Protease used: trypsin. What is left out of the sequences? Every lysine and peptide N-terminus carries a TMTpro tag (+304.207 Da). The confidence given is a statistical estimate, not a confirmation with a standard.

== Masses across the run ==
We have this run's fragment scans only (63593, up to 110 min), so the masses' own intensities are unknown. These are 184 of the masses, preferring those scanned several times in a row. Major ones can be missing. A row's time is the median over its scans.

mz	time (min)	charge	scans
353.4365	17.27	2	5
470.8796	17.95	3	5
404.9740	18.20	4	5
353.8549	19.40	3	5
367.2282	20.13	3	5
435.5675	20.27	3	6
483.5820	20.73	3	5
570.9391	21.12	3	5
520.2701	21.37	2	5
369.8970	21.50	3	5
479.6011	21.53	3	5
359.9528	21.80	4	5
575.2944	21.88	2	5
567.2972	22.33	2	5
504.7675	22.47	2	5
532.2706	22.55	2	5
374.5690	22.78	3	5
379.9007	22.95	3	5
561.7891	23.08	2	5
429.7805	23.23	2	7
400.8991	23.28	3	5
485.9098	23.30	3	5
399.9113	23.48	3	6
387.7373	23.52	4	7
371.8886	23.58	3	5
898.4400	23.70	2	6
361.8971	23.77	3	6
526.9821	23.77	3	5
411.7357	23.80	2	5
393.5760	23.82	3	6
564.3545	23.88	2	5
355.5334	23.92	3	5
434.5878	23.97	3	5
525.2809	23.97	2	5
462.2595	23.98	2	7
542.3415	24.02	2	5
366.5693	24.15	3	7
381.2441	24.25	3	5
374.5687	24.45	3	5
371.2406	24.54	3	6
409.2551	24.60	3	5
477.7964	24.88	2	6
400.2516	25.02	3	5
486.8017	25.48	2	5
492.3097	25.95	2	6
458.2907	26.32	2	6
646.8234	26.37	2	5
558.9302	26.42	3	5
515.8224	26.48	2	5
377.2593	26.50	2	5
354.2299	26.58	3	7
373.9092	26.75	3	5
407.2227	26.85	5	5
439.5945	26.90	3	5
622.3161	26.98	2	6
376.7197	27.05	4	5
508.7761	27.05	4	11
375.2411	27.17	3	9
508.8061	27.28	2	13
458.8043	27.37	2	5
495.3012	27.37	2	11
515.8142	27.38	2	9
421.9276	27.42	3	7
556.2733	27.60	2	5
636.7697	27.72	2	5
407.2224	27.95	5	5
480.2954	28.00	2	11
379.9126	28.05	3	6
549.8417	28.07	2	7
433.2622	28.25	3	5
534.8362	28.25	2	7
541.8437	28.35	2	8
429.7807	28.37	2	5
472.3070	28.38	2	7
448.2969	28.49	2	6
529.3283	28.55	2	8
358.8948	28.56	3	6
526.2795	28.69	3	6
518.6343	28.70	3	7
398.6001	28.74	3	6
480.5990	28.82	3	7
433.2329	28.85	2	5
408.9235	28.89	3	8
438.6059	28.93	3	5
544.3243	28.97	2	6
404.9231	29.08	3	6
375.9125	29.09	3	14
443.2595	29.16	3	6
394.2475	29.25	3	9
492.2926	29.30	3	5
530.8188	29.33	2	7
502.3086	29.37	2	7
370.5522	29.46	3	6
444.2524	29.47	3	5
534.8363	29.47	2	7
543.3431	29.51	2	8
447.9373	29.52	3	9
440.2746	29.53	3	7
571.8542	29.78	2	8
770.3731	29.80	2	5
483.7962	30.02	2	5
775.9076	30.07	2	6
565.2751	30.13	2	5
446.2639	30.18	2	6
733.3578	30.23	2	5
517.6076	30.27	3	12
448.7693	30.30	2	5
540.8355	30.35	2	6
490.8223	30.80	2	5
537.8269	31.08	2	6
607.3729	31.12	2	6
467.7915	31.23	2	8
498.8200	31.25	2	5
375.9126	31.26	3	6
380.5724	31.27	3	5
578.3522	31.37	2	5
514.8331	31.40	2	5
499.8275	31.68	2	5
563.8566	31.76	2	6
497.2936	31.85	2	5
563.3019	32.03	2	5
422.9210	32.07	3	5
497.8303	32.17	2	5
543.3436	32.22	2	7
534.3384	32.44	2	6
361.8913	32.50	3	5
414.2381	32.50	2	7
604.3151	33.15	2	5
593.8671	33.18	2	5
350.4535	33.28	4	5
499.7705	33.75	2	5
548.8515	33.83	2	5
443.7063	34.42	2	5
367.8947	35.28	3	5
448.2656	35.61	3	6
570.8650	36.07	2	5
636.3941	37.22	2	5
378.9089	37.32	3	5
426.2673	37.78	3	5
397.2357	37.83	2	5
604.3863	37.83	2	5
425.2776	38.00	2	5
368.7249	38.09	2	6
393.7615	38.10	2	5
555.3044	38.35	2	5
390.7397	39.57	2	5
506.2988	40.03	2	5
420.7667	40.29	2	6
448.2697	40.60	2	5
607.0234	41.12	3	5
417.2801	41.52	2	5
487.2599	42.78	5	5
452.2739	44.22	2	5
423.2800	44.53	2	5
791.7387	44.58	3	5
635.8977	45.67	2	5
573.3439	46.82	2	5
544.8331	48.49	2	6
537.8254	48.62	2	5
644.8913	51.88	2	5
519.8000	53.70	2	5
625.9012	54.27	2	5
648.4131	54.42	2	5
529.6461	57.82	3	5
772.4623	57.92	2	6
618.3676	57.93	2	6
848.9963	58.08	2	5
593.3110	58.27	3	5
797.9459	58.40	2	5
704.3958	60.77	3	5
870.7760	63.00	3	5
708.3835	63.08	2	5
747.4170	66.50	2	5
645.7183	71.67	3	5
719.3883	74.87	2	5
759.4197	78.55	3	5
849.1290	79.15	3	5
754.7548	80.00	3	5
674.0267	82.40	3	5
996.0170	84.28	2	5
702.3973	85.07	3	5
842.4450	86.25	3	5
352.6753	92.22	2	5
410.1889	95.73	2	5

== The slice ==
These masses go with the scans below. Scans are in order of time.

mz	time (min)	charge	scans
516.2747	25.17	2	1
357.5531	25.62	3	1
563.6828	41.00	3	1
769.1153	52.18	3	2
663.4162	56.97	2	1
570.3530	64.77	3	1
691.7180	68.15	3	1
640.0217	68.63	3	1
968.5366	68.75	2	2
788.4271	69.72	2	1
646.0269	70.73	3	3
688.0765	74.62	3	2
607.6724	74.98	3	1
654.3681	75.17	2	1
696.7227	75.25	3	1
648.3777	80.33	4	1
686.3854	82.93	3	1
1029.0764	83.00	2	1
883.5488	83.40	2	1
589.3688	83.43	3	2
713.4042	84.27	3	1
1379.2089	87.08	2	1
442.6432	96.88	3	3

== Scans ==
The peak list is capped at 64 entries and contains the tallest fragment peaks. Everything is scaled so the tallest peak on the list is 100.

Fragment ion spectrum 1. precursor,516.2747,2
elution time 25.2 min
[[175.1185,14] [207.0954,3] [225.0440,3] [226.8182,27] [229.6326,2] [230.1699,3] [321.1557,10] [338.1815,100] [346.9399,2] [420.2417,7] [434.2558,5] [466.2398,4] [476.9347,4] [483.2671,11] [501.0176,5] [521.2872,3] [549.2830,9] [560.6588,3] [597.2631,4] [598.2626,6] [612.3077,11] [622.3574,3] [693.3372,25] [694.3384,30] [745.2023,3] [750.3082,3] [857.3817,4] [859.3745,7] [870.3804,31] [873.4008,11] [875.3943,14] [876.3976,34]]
Matched peaks: 175.1185: y1, 483.2671: y5, 612.3077: y6, 420.2417: b1, 549.2830: b2, 466.2398: y5-NH3, 521.2872: a2
Proposed peptide: DEPGPGR (prob. 55%)

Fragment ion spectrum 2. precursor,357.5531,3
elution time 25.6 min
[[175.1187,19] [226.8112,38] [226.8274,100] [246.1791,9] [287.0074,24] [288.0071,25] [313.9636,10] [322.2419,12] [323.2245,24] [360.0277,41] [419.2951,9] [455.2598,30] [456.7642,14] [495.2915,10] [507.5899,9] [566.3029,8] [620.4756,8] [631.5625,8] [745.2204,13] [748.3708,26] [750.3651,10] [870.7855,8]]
Matched peaks: none
Proposed peptide: no confident match

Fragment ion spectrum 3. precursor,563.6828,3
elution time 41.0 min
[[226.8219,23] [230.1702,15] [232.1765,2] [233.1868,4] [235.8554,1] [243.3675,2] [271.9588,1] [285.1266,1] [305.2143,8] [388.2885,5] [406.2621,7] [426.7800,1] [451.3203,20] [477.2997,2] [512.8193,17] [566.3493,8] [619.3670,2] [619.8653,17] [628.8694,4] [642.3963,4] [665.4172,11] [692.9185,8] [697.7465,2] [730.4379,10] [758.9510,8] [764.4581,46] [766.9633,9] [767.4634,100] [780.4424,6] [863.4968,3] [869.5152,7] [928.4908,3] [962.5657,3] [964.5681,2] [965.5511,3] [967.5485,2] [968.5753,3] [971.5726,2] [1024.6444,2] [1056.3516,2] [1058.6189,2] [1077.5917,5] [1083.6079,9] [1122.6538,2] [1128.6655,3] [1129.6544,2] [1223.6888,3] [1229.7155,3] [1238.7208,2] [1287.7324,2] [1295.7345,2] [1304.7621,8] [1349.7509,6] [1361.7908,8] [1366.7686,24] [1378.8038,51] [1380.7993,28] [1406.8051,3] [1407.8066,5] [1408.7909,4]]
Matched peaks: 451.3203: y1, 566.3493: y2, 665.4172: y3, 780.4424: y4, 642.3963: y6++, 406.2621: b1, 477.2997: b2, 512.8193: b4++, 1238.7208: b6, 619.8653: b6++, 305.2143: tag ion
Proposed peptide: TAKDVDK (prob. 99%)

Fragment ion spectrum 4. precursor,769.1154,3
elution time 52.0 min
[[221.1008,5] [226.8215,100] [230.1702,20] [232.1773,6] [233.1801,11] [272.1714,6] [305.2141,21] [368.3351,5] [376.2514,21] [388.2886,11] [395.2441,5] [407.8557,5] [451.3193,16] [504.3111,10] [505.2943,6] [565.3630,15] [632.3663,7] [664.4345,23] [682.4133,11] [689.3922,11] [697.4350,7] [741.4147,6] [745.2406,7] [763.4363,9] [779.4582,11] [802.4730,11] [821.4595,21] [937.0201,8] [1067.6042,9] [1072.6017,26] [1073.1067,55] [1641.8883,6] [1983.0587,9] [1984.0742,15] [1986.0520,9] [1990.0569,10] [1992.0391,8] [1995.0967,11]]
Matched peaks: 451.3193: y1, 565.3630: y2, 664.4345: y3, 779.4582: y4, 376.2514: b1, 504.3111: b2, 632.3663: b3, 689.3922: b4, 802.4730: b5, 682.4133: b7++, 821.4595: b9++, 763.4363: precursor-NH3+++, 305.2141: tag ion
Proposed peptide: AQQGIKEYDVNK (prob. 99%)

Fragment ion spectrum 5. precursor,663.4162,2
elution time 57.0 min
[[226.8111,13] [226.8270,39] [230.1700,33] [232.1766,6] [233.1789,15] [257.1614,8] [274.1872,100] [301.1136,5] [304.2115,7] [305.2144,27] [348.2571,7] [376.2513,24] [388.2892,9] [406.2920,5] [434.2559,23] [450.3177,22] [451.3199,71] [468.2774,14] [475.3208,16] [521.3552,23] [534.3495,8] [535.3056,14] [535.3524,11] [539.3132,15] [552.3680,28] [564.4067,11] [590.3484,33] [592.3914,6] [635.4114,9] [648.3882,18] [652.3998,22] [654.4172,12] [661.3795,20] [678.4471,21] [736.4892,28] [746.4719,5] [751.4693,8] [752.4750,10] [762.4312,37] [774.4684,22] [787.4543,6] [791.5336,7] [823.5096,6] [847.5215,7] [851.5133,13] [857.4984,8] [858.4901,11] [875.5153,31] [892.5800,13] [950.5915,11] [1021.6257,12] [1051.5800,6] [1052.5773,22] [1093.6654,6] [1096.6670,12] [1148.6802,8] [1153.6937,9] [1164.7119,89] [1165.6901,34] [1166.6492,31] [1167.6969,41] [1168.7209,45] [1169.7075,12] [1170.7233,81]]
Matched peaks: 451.3199: y1, 552.3680: y2, 736.4892: y4, 851.5133: y5, 950.5915: y6, 376.2513: b1, 475.3208: b2, 590.3484: b3, 661.3795: b4, 774.4684: b5, 875.5153: b6, 857.4984: b6-H2O, 348.2571: a1, 746.4719: a5, 847.5215: a6, 654.4172: precursor-H2O++, 305.2144: tag ion
Proposed peptide: AVDALTK (prob. 99%)

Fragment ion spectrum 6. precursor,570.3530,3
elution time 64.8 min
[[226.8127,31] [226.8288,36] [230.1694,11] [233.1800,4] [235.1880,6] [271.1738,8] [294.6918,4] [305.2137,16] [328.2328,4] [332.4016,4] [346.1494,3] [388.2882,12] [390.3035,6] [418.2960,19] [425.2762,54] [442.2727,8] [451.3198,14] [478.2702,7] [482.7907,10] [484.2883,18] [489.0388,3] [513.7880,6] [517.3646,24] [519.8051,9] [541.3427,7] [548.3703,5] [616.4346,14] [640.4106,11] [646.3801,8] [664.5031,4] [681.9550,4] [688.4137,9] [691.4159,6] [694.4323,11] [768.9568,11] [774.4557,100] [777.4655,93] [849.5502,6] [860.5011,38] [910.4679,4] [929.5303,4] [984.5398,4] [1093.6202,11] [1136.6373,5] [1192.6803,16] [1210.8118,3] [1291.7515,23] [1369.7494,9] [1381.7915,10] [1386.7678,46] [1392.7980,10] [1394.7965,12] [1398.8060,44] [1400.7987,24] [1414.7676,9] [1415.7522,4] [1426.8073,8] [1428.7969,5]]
Matched peaks: 849.5502: y4, 425.2762: y4++, 482.7907: y5++, 1093.6202: y6, 1192.6803: y7, 1291.7515: y8, 646.3801: y8++, 418.2960: b1, 517.3646: b2, 616.4346: b3, 860.5011: b5, 694.4323: b7-H2O++, 390.3035: a1, 305.2137: tag ion
Proposed peptide: LVVEDLKER (prob. 99%)

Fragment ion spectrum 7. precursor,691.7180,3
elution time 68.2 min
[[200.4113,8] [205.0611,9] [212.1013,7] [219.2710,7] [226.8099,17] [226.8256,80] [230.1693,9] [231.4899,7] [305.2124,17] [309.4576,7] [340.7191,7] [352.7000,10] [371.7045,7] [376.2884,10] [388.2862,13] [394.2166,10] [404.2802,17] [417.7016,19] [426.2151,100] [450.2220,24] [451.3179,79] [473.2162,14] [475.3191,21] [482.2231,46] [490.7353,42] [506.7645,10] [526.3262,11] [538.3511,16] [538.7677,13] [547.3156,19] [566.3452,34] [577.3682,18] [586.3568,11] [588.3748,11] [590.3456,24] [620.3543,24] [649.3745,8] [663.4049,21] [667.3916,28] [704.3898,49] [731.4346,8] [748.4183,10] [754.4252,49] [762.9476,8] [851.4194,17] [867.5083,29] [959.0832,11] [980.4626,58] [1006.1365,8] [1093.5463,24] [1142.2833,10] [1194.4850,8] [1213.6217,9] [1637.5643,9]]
Matched peaks: 451.3179: y1, 566.3452: y2, 667.3916: y3, 754.4252: y4, 867.5083: y5, 404.2802: b1, 475.3191: b2, 590.3456: b3, 704.3898: b4, 851.4194: b5, 980.4626: b6, 1093.5463: b7, 649.3745: y3-H2O, 376.2884: a1, 305.2124: tag ion
Proposed peptide: VADNM(+15.99)ELILSTDK (prob. 99%)

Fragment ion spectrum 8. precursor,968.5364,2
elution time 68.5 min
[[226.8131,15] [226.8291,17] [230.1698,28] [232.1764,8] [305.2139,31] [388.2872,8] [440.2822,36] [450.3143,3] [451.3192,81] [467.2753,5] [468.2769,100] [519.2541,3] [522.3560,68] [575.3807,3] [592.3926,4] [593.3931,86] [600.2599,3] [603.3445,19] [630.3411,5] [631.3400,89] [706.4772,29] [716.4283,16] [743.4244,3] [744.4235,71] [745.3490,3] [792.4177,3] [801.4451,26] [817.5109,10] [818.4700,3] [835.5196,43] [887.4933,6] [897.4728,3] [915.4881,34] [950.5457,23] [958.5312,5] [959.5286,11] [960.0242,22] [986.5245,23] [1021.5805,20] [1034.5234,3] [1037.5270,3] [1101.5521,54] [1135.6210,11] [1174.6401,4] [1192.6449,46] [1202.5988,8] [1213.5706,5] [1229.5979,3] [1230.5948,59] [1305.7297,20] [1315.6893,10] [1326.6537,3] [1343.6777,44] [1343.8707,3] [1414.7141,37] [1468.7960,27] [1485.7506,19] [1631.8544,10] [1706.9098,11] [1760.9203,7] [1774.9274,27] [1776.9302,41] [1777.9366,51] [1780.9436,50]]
Matched peaks: 451.3192: y1, 522.3560: y2, 593.3931: y3, 706.4772: y4, 835.5196: y5, 950.5457: y6, 1021.5805: y7, 1135.6210: y8, 1192.6449: y9, 1305.7297: y10, 1468.7960: y11, 468.2769: b1, 631.3400: b2, 744.4235: b3, 801.4451: b4, 915.4881: b5, 986.5245: b6, 1101.5521: b7, 1230.5948: b8, 1343.6777: b9, 1414.7141: b10, 1485.7506: b11, 575.3807: y3-H2O, 817.5109: y5-H2O, 1174.6401: y9-H2O, 897.4728: b5-H2O, 1213.5706: b8-NH3, 1326.6537: b9-NH3, 440.2822: a1, 603.3445: a2, 716.4283: a3, 887.4933: a5, 958.5312: a6, 1202.5988: a8, 1315.6893: a9, 959.5286: precursor-H2O++, 960.0242: precursor-NH3++, 305.2139: tag ion
Proposed peptide: YYLGNADEIAAK (prob. 99%)

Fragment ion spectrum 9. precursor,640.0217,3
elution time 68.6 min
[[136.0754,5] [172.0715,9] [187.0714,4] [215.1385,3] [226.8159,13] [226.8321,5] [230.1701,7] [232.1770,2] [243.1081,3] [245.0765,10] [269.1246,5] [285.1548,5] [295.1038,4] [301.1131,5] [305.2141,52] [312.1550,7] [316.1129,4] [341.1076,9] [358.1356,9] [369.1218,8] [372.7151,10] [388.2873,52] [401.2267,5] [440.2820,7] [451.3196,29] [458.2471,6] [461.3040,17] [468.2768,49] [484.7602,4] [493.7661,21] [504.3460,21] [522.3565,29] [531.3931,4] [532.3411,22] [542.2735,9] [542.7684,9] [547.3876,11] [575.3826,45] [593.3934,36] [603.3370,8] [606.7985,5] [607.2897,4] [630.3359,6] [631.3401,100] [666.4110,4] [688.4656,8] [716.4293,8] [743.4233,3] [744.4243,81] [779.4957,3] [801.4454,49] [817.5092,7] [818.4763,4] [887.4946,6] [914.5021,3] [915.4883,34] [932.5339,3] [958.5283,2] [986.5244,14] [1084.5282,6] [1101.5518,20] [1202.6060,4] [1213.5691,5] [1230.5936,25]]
Matched peaks: none
Proposed peptide: not identified

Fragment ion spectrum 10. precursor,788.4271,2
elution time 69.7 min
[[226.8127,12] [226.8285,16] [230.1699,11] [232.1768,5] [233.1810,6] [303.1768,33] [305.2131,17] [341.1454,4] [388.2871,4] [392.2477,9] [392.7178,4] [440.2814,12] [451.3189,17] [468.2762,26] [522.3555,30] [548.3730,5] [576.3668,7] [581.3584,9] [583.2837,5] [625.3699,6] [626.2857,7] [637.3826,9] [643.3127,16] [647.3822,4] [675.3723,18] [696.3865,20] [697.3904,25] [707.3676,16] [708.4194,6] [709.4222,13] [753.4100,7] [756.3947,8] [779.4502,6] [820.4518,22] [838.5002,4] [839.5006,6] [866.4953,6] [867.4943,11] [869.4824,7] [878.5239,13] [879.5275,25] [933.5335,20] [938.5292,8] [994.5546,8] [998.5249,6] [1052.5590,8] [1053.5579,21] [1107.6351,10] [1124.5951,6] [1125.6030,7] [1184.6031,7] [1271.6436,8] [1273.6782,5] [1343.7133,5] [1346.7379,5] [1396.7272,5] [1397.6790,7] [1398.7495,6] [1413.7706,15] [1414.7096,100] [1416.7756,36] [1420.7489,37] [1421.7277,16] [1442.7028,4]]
Matched peaks: 303.1768: y3, 643.3127: y6, 756.3947: y7, 869.4824: y8, 998.5249: y9, 1184.6031: y10, 392.2477: b1, 707.3676: b3, 820.4518: b4, 933.5335: b5, 1273.6782: b8, 626.2857: y6-NH3, 305.2131: tag ion
Proposed peptide: SWEILPQDAGR (prob. 99%)
Likely also present: YLDGLADAK, charge 2, m/z 787.46; its peaks: 451.3189: y1, 522.3555: y2, 581.3584: b2, 637.3826: y3, 696.3865: b3, 708.4194: y4, 753.4100: b4, 866.4953: b5, 878.5239: y6, 1052.5590: b7

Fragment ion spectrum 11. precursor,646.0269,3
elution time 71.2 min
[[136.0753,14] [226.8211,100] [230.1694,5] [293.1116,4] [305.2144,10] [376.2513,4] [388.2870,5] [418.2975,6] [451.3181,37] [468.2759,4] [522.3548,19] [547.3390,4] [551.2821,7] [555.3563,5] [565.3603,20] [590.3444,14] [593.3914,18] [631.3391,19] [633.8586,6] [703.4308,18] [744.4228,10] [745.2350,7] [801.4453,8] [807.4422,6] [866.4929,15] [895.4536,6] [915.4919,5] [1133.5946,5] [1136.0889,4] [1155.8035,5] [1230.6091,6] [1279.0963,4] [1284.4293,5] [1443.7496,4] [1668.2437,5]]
The same neutral mass as scan 8, at another charge, but 3 min later. Recurring here: that scan's b1, b2, b3, b4, b5, y1, y2 and y3.
Matched peaks: 451.3181: y1, 522.3548: y2, 593.3914: y3, 468.2759: b1, 631.3391: b2, 744.4228: b3, 801.4453: b4, 915.4919: b5, 136.0753: Imm-Y, 305.2144: tag ion
Proposed peptide: YYLGNADEIAAK (prob. 99%)
Likely also present: GIDIYYENVGGK, charge 3, m/z 646.03; its peaks: 565.3603: y3, 590.3444: b3, 703.4308: b4, 866.4929: b5

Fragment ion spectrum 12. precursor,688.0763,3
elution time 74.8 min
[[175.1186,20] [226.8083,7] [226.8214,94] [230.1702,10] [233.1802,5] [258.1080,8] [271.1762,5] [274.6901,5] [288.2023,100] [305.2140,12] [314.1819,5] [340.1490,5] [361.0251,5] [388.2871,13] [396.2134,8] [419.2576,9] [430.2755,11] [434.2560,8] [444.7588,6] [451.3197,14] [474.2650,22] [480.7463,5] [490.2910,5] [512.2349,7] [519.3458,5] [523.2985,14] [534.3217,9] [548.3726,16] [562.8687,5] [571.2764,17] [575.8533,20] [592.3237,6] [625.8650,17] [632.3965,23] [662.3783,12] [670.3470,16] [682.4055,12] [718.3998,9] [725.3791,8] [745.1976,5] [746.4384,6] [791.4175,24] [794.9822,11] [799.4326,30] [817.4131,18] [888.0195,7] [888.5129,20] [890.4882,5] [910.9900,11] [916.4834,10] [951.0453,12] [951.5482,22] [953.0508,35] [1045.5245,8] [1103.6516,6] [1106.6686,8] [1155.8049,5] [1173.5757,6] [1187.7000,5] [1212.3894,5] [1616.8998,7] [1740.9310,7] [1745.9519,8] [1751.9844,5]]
Matched peaks: 175.1186: y1, 288.2023: y2, 474.2650: y4, 799.4326: y7, 419.2576: b1, 490.2910: b2, 718.3998: b4, 575.8533: b5++, 632.3965: b6++, 794.9822: b9++, 888.0195: b11++, 271.1762: y2-NH3, 571.2764: y5-H2O, 682.4055: precursor-NH3+++, 512.2349: int PLDAD, 305.2140: tag ion
Proposed peptide: NALDKIPLDADLR (prob. 99%)

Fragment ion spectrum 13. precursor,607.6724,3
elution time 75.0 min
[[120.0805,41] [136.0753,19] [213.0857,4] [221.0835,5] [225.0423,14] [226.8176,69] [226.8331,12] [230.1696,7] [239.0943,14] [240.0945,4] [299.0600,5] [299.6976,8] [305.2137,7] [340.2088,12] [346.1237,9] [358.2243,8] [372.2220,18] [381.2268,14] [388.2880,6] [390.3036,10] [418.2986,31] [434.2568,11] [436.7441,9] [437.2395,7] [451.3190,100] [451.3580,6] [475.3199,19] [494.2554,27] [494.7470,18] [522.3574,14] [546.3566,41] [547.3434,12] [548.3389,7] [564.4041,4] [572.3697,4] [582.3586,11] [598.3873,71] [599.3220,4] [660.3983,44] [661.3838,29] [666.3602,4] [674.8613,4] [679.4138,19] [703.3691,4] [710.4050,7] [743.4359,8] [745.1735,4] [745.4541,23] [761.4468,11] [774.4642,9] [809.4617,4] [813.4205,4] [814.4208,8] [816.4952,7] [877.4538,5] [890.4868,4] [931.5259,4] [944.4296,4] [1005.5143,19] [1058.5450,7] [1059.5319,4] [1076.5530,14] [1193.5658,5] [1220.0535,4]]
Matched peaks: 451.3190: y1, 598.3873: y2, 299.6976: y2++, 745.4541: y3, 816.4952: y4, 931.5259: y5, 418.2986: b1, 475.3199: b2, 546.3566: b3, 660.3983: b4, 761.4468: b5, 890.4868: b6, 1005.5143: b7, 1076.5530: b8, 743.4359: b5-H2O, 1058.5450: b8-H2O, 1059.5319: b8-NH3, 390.3036: a1, 346.1237: int TED, 120.0805: Imm-F, 305.2137: tag ion
Proposed peptide: IGANTEDAFFK (prob. 99%)

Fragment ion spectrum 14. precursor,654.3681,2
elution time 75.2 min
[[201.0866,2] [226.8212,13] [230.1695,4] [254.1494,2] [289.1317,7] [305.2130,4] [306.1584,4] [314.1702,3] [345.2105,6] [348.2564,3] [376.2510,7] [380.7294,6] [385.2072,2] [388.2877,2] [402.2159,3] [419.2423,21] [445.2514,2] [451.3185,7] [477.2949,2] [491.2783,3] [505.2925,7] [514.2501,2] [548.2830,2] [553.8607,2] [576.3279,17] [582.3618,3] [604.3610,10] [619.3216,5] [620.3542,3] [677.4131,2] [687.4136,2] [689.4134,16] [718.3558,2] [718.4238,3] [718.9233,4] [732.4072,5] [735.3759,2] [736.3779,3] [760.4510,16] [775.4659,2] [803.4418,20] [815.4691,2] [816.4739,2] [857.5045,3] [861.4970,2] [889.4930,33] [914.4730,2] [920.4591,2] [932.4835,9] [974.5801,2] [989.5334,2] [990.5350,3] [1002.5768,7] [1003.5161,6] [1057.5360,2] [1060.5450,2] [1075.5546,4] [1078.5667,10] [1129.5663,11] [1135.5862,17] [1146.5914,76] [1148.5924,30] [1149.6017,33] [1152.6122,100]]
Matched peaks: 306.1584: y2, 419.2423: y3, 548.2830: y4, 619.3216: y5, 732.4072: y6, 803.4418: y7, 932.4835: y8, 376.2510: b1, 505.2925: b2, 576.3279: b3, 689.4134: b4, 760.4510: b5, 889.4930: b6, 1002.5768: b7, 289.1317: y2-NH3, 402.2159: y3-NH3, 914.4730: y8-H2O, 348.2564: a1, 477.2949: a2, 861.4970: a6, 974.5801: a7, 314.1702: int EAL, 385.2072: int EALA, 305.2130: tag ion
Proposed peptide: AEALAEIMR (prob. 99%)
Likely also present: EGIPVGISSGAAISAGLR, charge 3, m/z 653.71; its peaks: 491.2783: b2, 604.3610: b3, 687.4136: y7, 815.4691: y9, 857.5045: b6, 989.5334: y11

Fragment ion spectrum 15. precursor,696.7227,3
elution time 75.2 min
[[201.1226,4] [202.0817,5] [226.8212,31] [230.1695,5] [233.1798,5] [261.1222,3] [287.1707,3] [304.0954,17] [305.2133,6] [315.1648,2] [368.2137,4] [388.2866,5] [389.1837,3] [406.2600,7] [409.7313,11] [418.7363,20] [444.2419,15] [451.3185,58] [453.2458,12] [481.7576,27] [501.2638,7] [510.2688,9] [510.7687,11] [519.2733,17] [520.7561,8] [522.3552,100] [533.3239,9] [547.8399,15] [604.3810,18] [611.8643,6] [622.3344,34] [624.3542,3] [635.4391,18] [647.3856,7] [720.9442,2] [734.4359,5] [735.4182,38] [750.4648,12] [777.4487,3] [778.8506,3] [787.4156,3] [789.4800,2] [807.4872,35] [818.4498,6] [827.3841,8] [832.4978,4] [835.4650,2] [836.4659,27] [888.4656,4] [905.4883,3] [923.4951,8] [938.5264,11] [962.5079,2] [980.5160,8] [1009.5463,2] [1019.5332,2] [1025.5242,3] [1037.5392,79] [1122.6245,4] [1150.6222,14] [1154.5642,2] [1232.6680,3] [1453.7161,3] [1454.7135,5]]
Matched peaks: 451.3185: y1, 522.3552: y2, 635.4391: y3, 750.4648: y4, 807.4872: y5, 938.5264: y6, 406.2600: b1, 622.3344: b3, 735.4182: b4, 836.4659: b5, 923.4951: b6, 980.5160: b7, 1037.5392: b8, 1150.6222: b9, 1453.7161: b12, 789.4800: y5-H2O, 818.4498: b5-H2O, 905.4883: b6-H2O, 962.5079: b7-H2O, 1019.5332: b8-H2O, 1009.5463: a8, 1122.6245: a9, 202.0817: int SGG, 304.0954: int MGD, 315.1648: int SGGI, 305.2133: tag ion, 1454.7135: b12 isotope
Proposed peptide: TTDLTSGGIMGDIAK (prob. 99%)

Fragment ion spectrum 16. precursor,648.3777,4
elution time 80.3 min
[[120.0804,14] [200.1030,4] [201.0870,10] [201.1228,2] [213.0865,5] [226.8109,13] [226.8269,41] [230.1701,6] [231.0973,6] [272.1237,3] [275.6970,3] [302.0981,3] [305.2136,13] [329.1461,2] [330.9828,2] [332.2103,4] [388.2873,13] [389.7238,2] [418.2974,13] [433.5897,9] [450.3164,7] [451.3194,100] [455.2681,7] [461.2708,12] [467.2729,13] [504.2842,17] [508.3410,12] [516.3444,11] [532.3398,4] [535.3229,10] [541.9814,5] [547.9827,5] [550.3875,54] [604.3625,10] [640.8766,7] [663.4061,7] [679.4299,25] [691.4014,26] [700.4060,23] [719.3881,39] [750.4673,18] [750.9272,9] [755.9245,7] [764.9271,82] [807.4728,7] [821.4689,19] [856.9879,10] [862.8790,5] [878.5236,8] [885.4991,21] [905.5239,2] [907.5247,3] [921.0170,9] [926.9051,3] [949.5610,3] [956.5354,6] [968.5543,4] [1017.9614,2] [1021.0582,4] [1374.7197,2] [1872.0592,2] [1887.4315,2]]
Matched peaks: 451.3194: y1, 550.3875: y2, 275.6970: y2++, 679.4299: y3, 750.4673: y4, 878.5236: y6, 949.5610: y7, 418.2974: b1, 604.3625: b3, 719.3881: b4, 700.4060: b7++, 764.9271: b8++, 821.4689: b9++, 856.9879: b10++, 885.4991: b11++, 921.0170: b12++, 956.5354: b13++, 1021.0582: b14++, 640.8766: b6-H2O++, 691.4014: b7-H2O++, 755.9245: b8-H2O++, 200.1030: int AGA, 201.0870: int AE, 213.0865: int TE-H2O, 231.0973: int TE, 272.1237: int AAE, 302.0981: int GED, 329.1461: int GAAE, 120.0804: Imm-F, 305.2136: tag ion
Proposed peptide: IGEDFKTELAGAAEVK (prob. 99%)

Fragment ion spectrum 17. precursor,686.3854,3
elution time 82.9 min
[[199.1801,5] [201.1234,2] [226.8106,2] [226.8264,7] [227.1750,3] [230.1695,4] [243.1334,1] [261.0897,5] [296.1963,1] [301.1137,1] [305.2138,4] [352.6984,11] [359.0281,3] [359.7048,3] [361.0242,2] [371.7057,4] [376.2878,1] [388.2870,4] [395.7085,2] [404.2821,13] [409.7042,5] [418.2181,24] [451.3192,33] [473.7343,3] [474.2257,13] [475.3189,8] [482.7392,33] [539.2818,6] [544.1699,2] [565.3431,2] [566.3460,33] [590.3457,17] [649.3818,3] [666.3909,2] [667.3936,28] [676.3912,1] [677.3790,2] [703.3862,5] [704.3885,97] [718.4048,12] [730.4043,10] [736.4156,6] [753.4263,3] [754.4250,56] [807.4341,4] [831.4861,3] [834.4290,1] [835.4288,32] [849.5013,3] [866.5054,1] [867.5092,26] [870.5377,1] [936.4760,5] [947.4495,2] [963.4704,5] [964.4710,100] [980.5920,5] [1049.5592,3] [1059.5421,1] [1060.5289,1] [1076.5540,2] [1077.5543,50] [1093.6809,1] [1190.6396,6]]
Compared with scan 7, this peptide measures about 16.00 Da lighter. Recurring here: that scan's b2, b3, b4, y1, y2, y3, y4 and y5. Moved by the same mass: scan 7's b5 to 835.4288, b6 to 964.4710, b7 to 1077.5543.
Matched peaks: 451.3192: y1, 566.3460: y2, 667.3936: y3, 754.4250: y4, 867.5092: y5, 980.5920: y6, 1093.6809: y7, 677.3790: y9++, 404.2821: b1, 475.3189: b2, 590.3457: b3, 704.3885: b4, 835.4288: b5, 964.4710: b6, 1077.5543: b7, 1190.6396: b8, 649.3818: y3-H2O, 736.4156: y4-H2O, 849.5013: y5-H2O, 947.4495: b6-NH3, 1059.5421: b7-H2O, 1060.5289: b7-NH3, 376.2878: a1, 676.3912: a4, 807.4341: a5, 936.4760: a6, 1049.5592: a7, 199.1801: int LI-CO, 201.1234: int LS, 227.1750: int LI, 243.1334: int EL, 261.0897: int ME, 301.1137: int ADN, 305.2138: tag ion
Proposed peptide: VADNMELILSTDK (prob. 99%)

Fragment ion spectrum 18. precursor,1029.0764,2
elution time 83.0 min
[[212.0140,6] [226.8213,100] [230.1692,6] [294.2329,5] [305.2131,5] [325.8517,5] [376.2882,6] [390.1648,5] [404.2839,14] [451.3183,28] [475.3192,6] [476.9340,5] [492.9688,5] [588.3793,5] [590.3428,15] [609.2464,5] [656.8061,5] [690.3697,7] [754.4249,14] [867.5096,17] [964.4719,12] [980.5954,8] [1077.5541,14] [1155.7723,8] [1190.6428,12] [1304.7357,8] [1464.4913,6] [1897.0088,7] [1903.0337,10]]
Same neutral mass as scan 17, in a different charge state and at about the same time. The peaks in common include that scan's b3, b6, b7, b8, y1, y4, y5 and y6.
Matched peaks: 451.3183: y1, 754.4249: y4, 867.5096: y5, 980.5954: y6, 404.2839: b1, 475.3192: b2, 590.3428: b3, 964.4719: b6, 1077.5541: b7, 1190.6428: b8, 376.2882: a1, 305.2131: tag ion
Proposed peptide: VADNMELILSTDK (prob. 99%)

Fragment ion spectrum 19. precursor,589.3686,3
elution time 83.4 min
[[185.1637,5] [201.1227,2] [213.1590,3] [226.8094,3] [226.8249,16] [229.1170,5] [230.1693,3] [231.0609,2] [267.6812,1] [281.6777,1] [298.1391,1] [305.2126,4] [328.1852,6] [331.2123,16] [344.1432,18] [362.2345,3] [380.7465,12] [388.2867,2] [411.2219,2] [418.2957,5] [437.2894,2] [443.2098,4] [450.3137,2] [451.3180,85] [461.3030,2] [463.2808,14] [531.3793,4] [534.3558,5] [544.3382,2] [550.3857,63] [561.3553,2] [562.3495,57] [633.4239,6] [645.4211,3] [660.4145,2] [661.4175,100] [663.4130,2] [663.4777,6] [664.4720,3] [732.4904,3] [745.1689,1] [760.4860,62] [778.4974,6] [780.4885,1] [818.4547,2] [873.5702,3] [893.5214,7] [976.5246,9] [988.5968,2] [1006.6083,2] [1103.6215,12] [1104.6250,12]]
Matched peaks: 451.3180: y1, 550.3857: y2, 778.4974: y4, 893.5214: y5, 1006.6083: y6, 362.2345: b1, 463.2808: b2, 562.3495: b3, 661.4175: b4, 760.4860: b5, 873.5702: b6, 988.5968: b7, 1103.6215: b8, 380.7465: y4-H2O++, 544.3382: b3-H2O, 534.3558: a3, 633.4239: a4, 732.4904: a5, 185.1637: int VI-CO, 201.1227: int TV, 213.1590: int VI, 229.1170: int ID, 231.0609: int DD, 328.1852: int VID, 344.1432: int IDD, 443.2098: int VIDD, 305.2126: tag ion, 1104.6250: b8 isotope
Proposed peptide: GTVVVIDDLVK (prob. 99%)

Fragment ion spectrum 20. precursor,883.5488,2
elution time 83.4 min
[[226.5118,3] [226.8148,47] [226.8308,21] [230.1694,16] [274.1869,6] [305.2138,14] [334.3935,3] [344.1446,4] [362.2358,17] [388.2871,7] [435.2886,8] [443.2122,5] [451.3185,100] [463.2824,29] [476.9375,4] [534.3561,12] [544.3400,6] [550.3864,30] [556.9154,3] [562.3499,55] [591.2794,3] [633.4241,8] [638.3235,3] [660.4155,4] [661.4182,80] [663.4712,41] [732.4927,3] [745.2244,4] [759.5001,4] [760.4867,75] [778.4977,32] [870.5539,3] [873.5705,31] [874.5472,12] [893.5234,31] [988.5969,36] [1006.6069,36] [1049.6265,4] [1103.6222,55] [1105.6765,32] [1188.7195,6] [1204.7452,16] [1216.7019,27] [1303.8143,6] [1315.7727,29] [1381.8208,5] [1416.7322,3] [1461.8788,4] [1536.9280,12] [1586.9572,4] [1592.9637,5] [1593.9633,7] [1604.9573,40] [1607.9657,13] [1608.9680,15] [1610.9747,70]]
The same neutral mass as scan 19, in a different charge state and at about the same time. Recurring here: that scan's b6, b7, b8, y1, y2, y4, y5 and y6.
Matched peaks: 451.3185: y1, 550.3864: y2, 663.4712: y3, 778.4977: y4, 893.5234: y5, 1006.6069: y6, 1105.6765: y7, 1204.7452: y8, 1303.8143: y9, 362.2358: b1, 463.2824: b2, 562.3499: b3, 661.4182: b4, 760.4867: b5, 873.5705: b6, 988.5969: b7, 1103.6222: b8, 1216.7019: b9, 1315.7727: b10, 544.3400: b3-H2O, 435.2886: a2, 534.3561: a3, 633.4241: a4, 732.4927: a5, 1188.7195: a9, 874.5472: precursor-H2O++, 344.1446: int IDD, 443.2122: int VIDD, 305.2138: tag ion
Proposed peptide: GTVVVIDDLVK (prob. 99%)

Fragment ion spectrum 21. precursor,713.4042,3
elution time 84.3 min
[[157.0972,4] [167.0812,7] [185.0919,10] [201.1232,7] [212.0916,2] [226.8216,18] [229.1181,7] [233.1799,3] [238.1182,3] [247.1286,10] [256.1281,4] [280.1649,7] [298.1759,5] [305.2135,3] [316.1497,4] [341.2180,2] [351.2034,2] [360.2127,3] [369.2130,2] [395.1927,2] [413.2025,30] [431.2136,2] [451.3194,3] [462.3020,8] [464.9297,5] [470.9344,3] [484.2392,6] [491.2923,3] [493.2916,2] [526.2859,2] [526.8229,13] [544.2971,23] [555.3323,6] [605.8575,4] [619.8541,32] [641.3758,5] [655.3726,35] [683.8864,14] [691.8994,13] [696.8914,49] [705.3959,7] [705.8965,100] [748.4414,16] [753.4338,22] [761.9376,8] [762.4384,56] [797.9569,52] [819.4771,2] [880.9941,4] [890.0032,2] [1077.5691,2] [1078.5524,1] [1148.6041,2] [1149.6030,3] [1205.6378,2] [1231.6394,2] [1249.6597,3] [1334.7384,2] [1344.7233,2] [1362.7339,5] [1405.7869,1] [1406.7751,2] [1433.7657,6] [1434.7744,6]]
Matched peaks: 247.1286: y2, 360.2127: y3, 544.2971: y5, 491.2923: b1, 462.3020: b2++, 526.8229: b3++, 555.3323: b4++, 619.8541: b5++, 655.3726: b6++, 705.8965: b7++, 762.4384: b8++, 797.9569: b9++, 890.0032: b11++, 229.1181: y2-H2O, 526.2859: y5-H2O, 696.8914: b7-H2O++, 753.4338: b8-H2O++, 880.9941: b11-H2O++, 157.0972: int PS-CO, 167.0812: int PS-H2O, 185.0919: int PS, 201.1232: int SL, 238.1182: int APS-H2O, 256.1281: int APS, 280.1649: int PSL-H2O, 298.1759: int PSL, 316.1497: int SLD, 369.2130: int LAPS, 413.2025: int PSLD, 305.2135: tag ion
Proposed peptide: WKEGEATLAPSLDL (prob. 99%)

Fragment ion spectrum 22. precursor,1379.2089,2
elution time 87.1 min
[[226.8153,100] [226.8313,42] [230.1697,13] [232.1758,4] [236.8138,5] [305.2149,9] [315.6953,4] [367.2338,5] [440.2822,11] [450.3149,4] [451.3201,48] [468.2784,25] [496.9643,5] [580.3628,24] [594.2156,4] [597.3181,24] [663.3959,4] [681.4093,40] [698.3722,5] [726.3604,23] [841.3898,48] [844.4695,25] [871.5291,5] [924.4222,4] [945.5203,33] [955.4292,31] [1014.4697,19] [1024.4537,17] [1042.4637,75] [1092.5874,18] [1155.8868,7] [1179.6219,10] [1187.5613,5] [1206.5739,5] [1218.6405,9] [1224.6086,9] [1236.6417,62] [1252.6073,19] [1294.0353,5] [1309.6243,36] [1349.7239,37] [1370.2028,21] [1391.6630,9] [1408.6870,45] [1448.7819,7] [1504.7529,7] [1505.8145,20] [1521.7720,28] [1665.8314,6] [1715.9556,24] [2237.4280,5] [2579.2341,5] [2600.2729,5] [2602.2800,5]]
Matched peaks: 451.3201: y1, 580.3628: y2, 681.4093: y3, 844.4695: y4, 945.5203: y5, 1092.5874: y6, 1179.6219: y7, 1236.6417: y8, 1349.7239: y9, 1448.7819: y10, 1505.8145: y11, 1715.9556: y13, 468.2784: b1, 597.3181: b2, 726.3604: b3, 841.3898: b4, 955.4292: b5, 1042.4637: b6, 1252.6073: b8, 1309.6243: b9, 1408.6870: b10, 1521.7720: b11, 1665.8314: b13, 663.3959: y3-H2O, 1218.6405: y8-H2O, 1024.4537: b6-H2O, 1391.6630: b10-NH3, 1504.7529: b11-NH3, 440.2822: a1, 698.3722: a3, 1014.4697: a6, 1224.6086: a8, 1370.2028: precursor-H2O++, 367.2338: int PLGV, 305.2149: tag ion
Proposed peptide: YEEDNSPLGVIGSFTYTEK (prob. 99%)

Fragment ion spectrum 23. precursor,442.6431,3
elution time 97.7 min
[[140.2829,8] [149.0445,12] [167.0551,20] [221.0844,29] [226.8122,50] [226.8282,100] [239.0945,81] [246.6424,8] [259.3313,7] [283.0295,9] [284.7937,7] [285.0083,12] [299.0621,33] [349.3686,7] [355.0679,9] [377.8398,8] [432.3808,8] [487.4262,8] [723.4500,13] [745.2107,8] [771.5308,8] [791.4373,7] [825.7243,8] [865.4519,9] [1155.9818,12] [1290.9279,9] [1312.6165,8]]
Matched peaks: none
Proposed peptide: unidentified

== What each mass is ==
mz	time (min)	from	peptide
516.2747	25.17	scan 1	DEPGPGR (uncertain)
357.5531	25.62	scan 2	unknown
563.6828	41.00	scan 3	TAKDVDK
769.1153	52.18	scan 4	AQQGIKEYDVNK
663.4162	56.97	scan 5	AVDALTK
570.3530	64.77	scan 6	LVVEDLKER
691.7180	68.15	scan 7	VADNM(+15.99)ELILSTDK
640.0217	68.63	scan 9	unknown
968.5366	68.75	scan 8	YYLGNADEIAAK
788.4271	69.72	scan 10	SWEILPQDAGR
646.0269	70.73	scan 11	YYLGNADEIAAK
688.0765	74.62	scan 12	NALDKIPLDADLR
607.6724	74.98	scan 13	IGANTEDAFFK
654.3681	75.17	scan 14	AEALAEIMR
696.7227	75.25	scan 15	TTDLTSGGIMGDIAK
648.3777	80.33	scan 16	IGEDFKTELAGAAEVK
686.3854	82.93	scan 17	VADNMELILSTDK
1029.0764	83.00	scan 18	VADNMELILSTDK
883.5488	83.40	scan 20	GTVVVIDDLVK
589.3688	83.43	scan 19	GTVVVIDDLVK
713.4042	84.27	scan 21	WKEGEATLAPSLDL
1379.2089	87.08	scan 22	YEEDNSPLGVIGSFTYTEK
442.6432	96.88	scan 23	unknown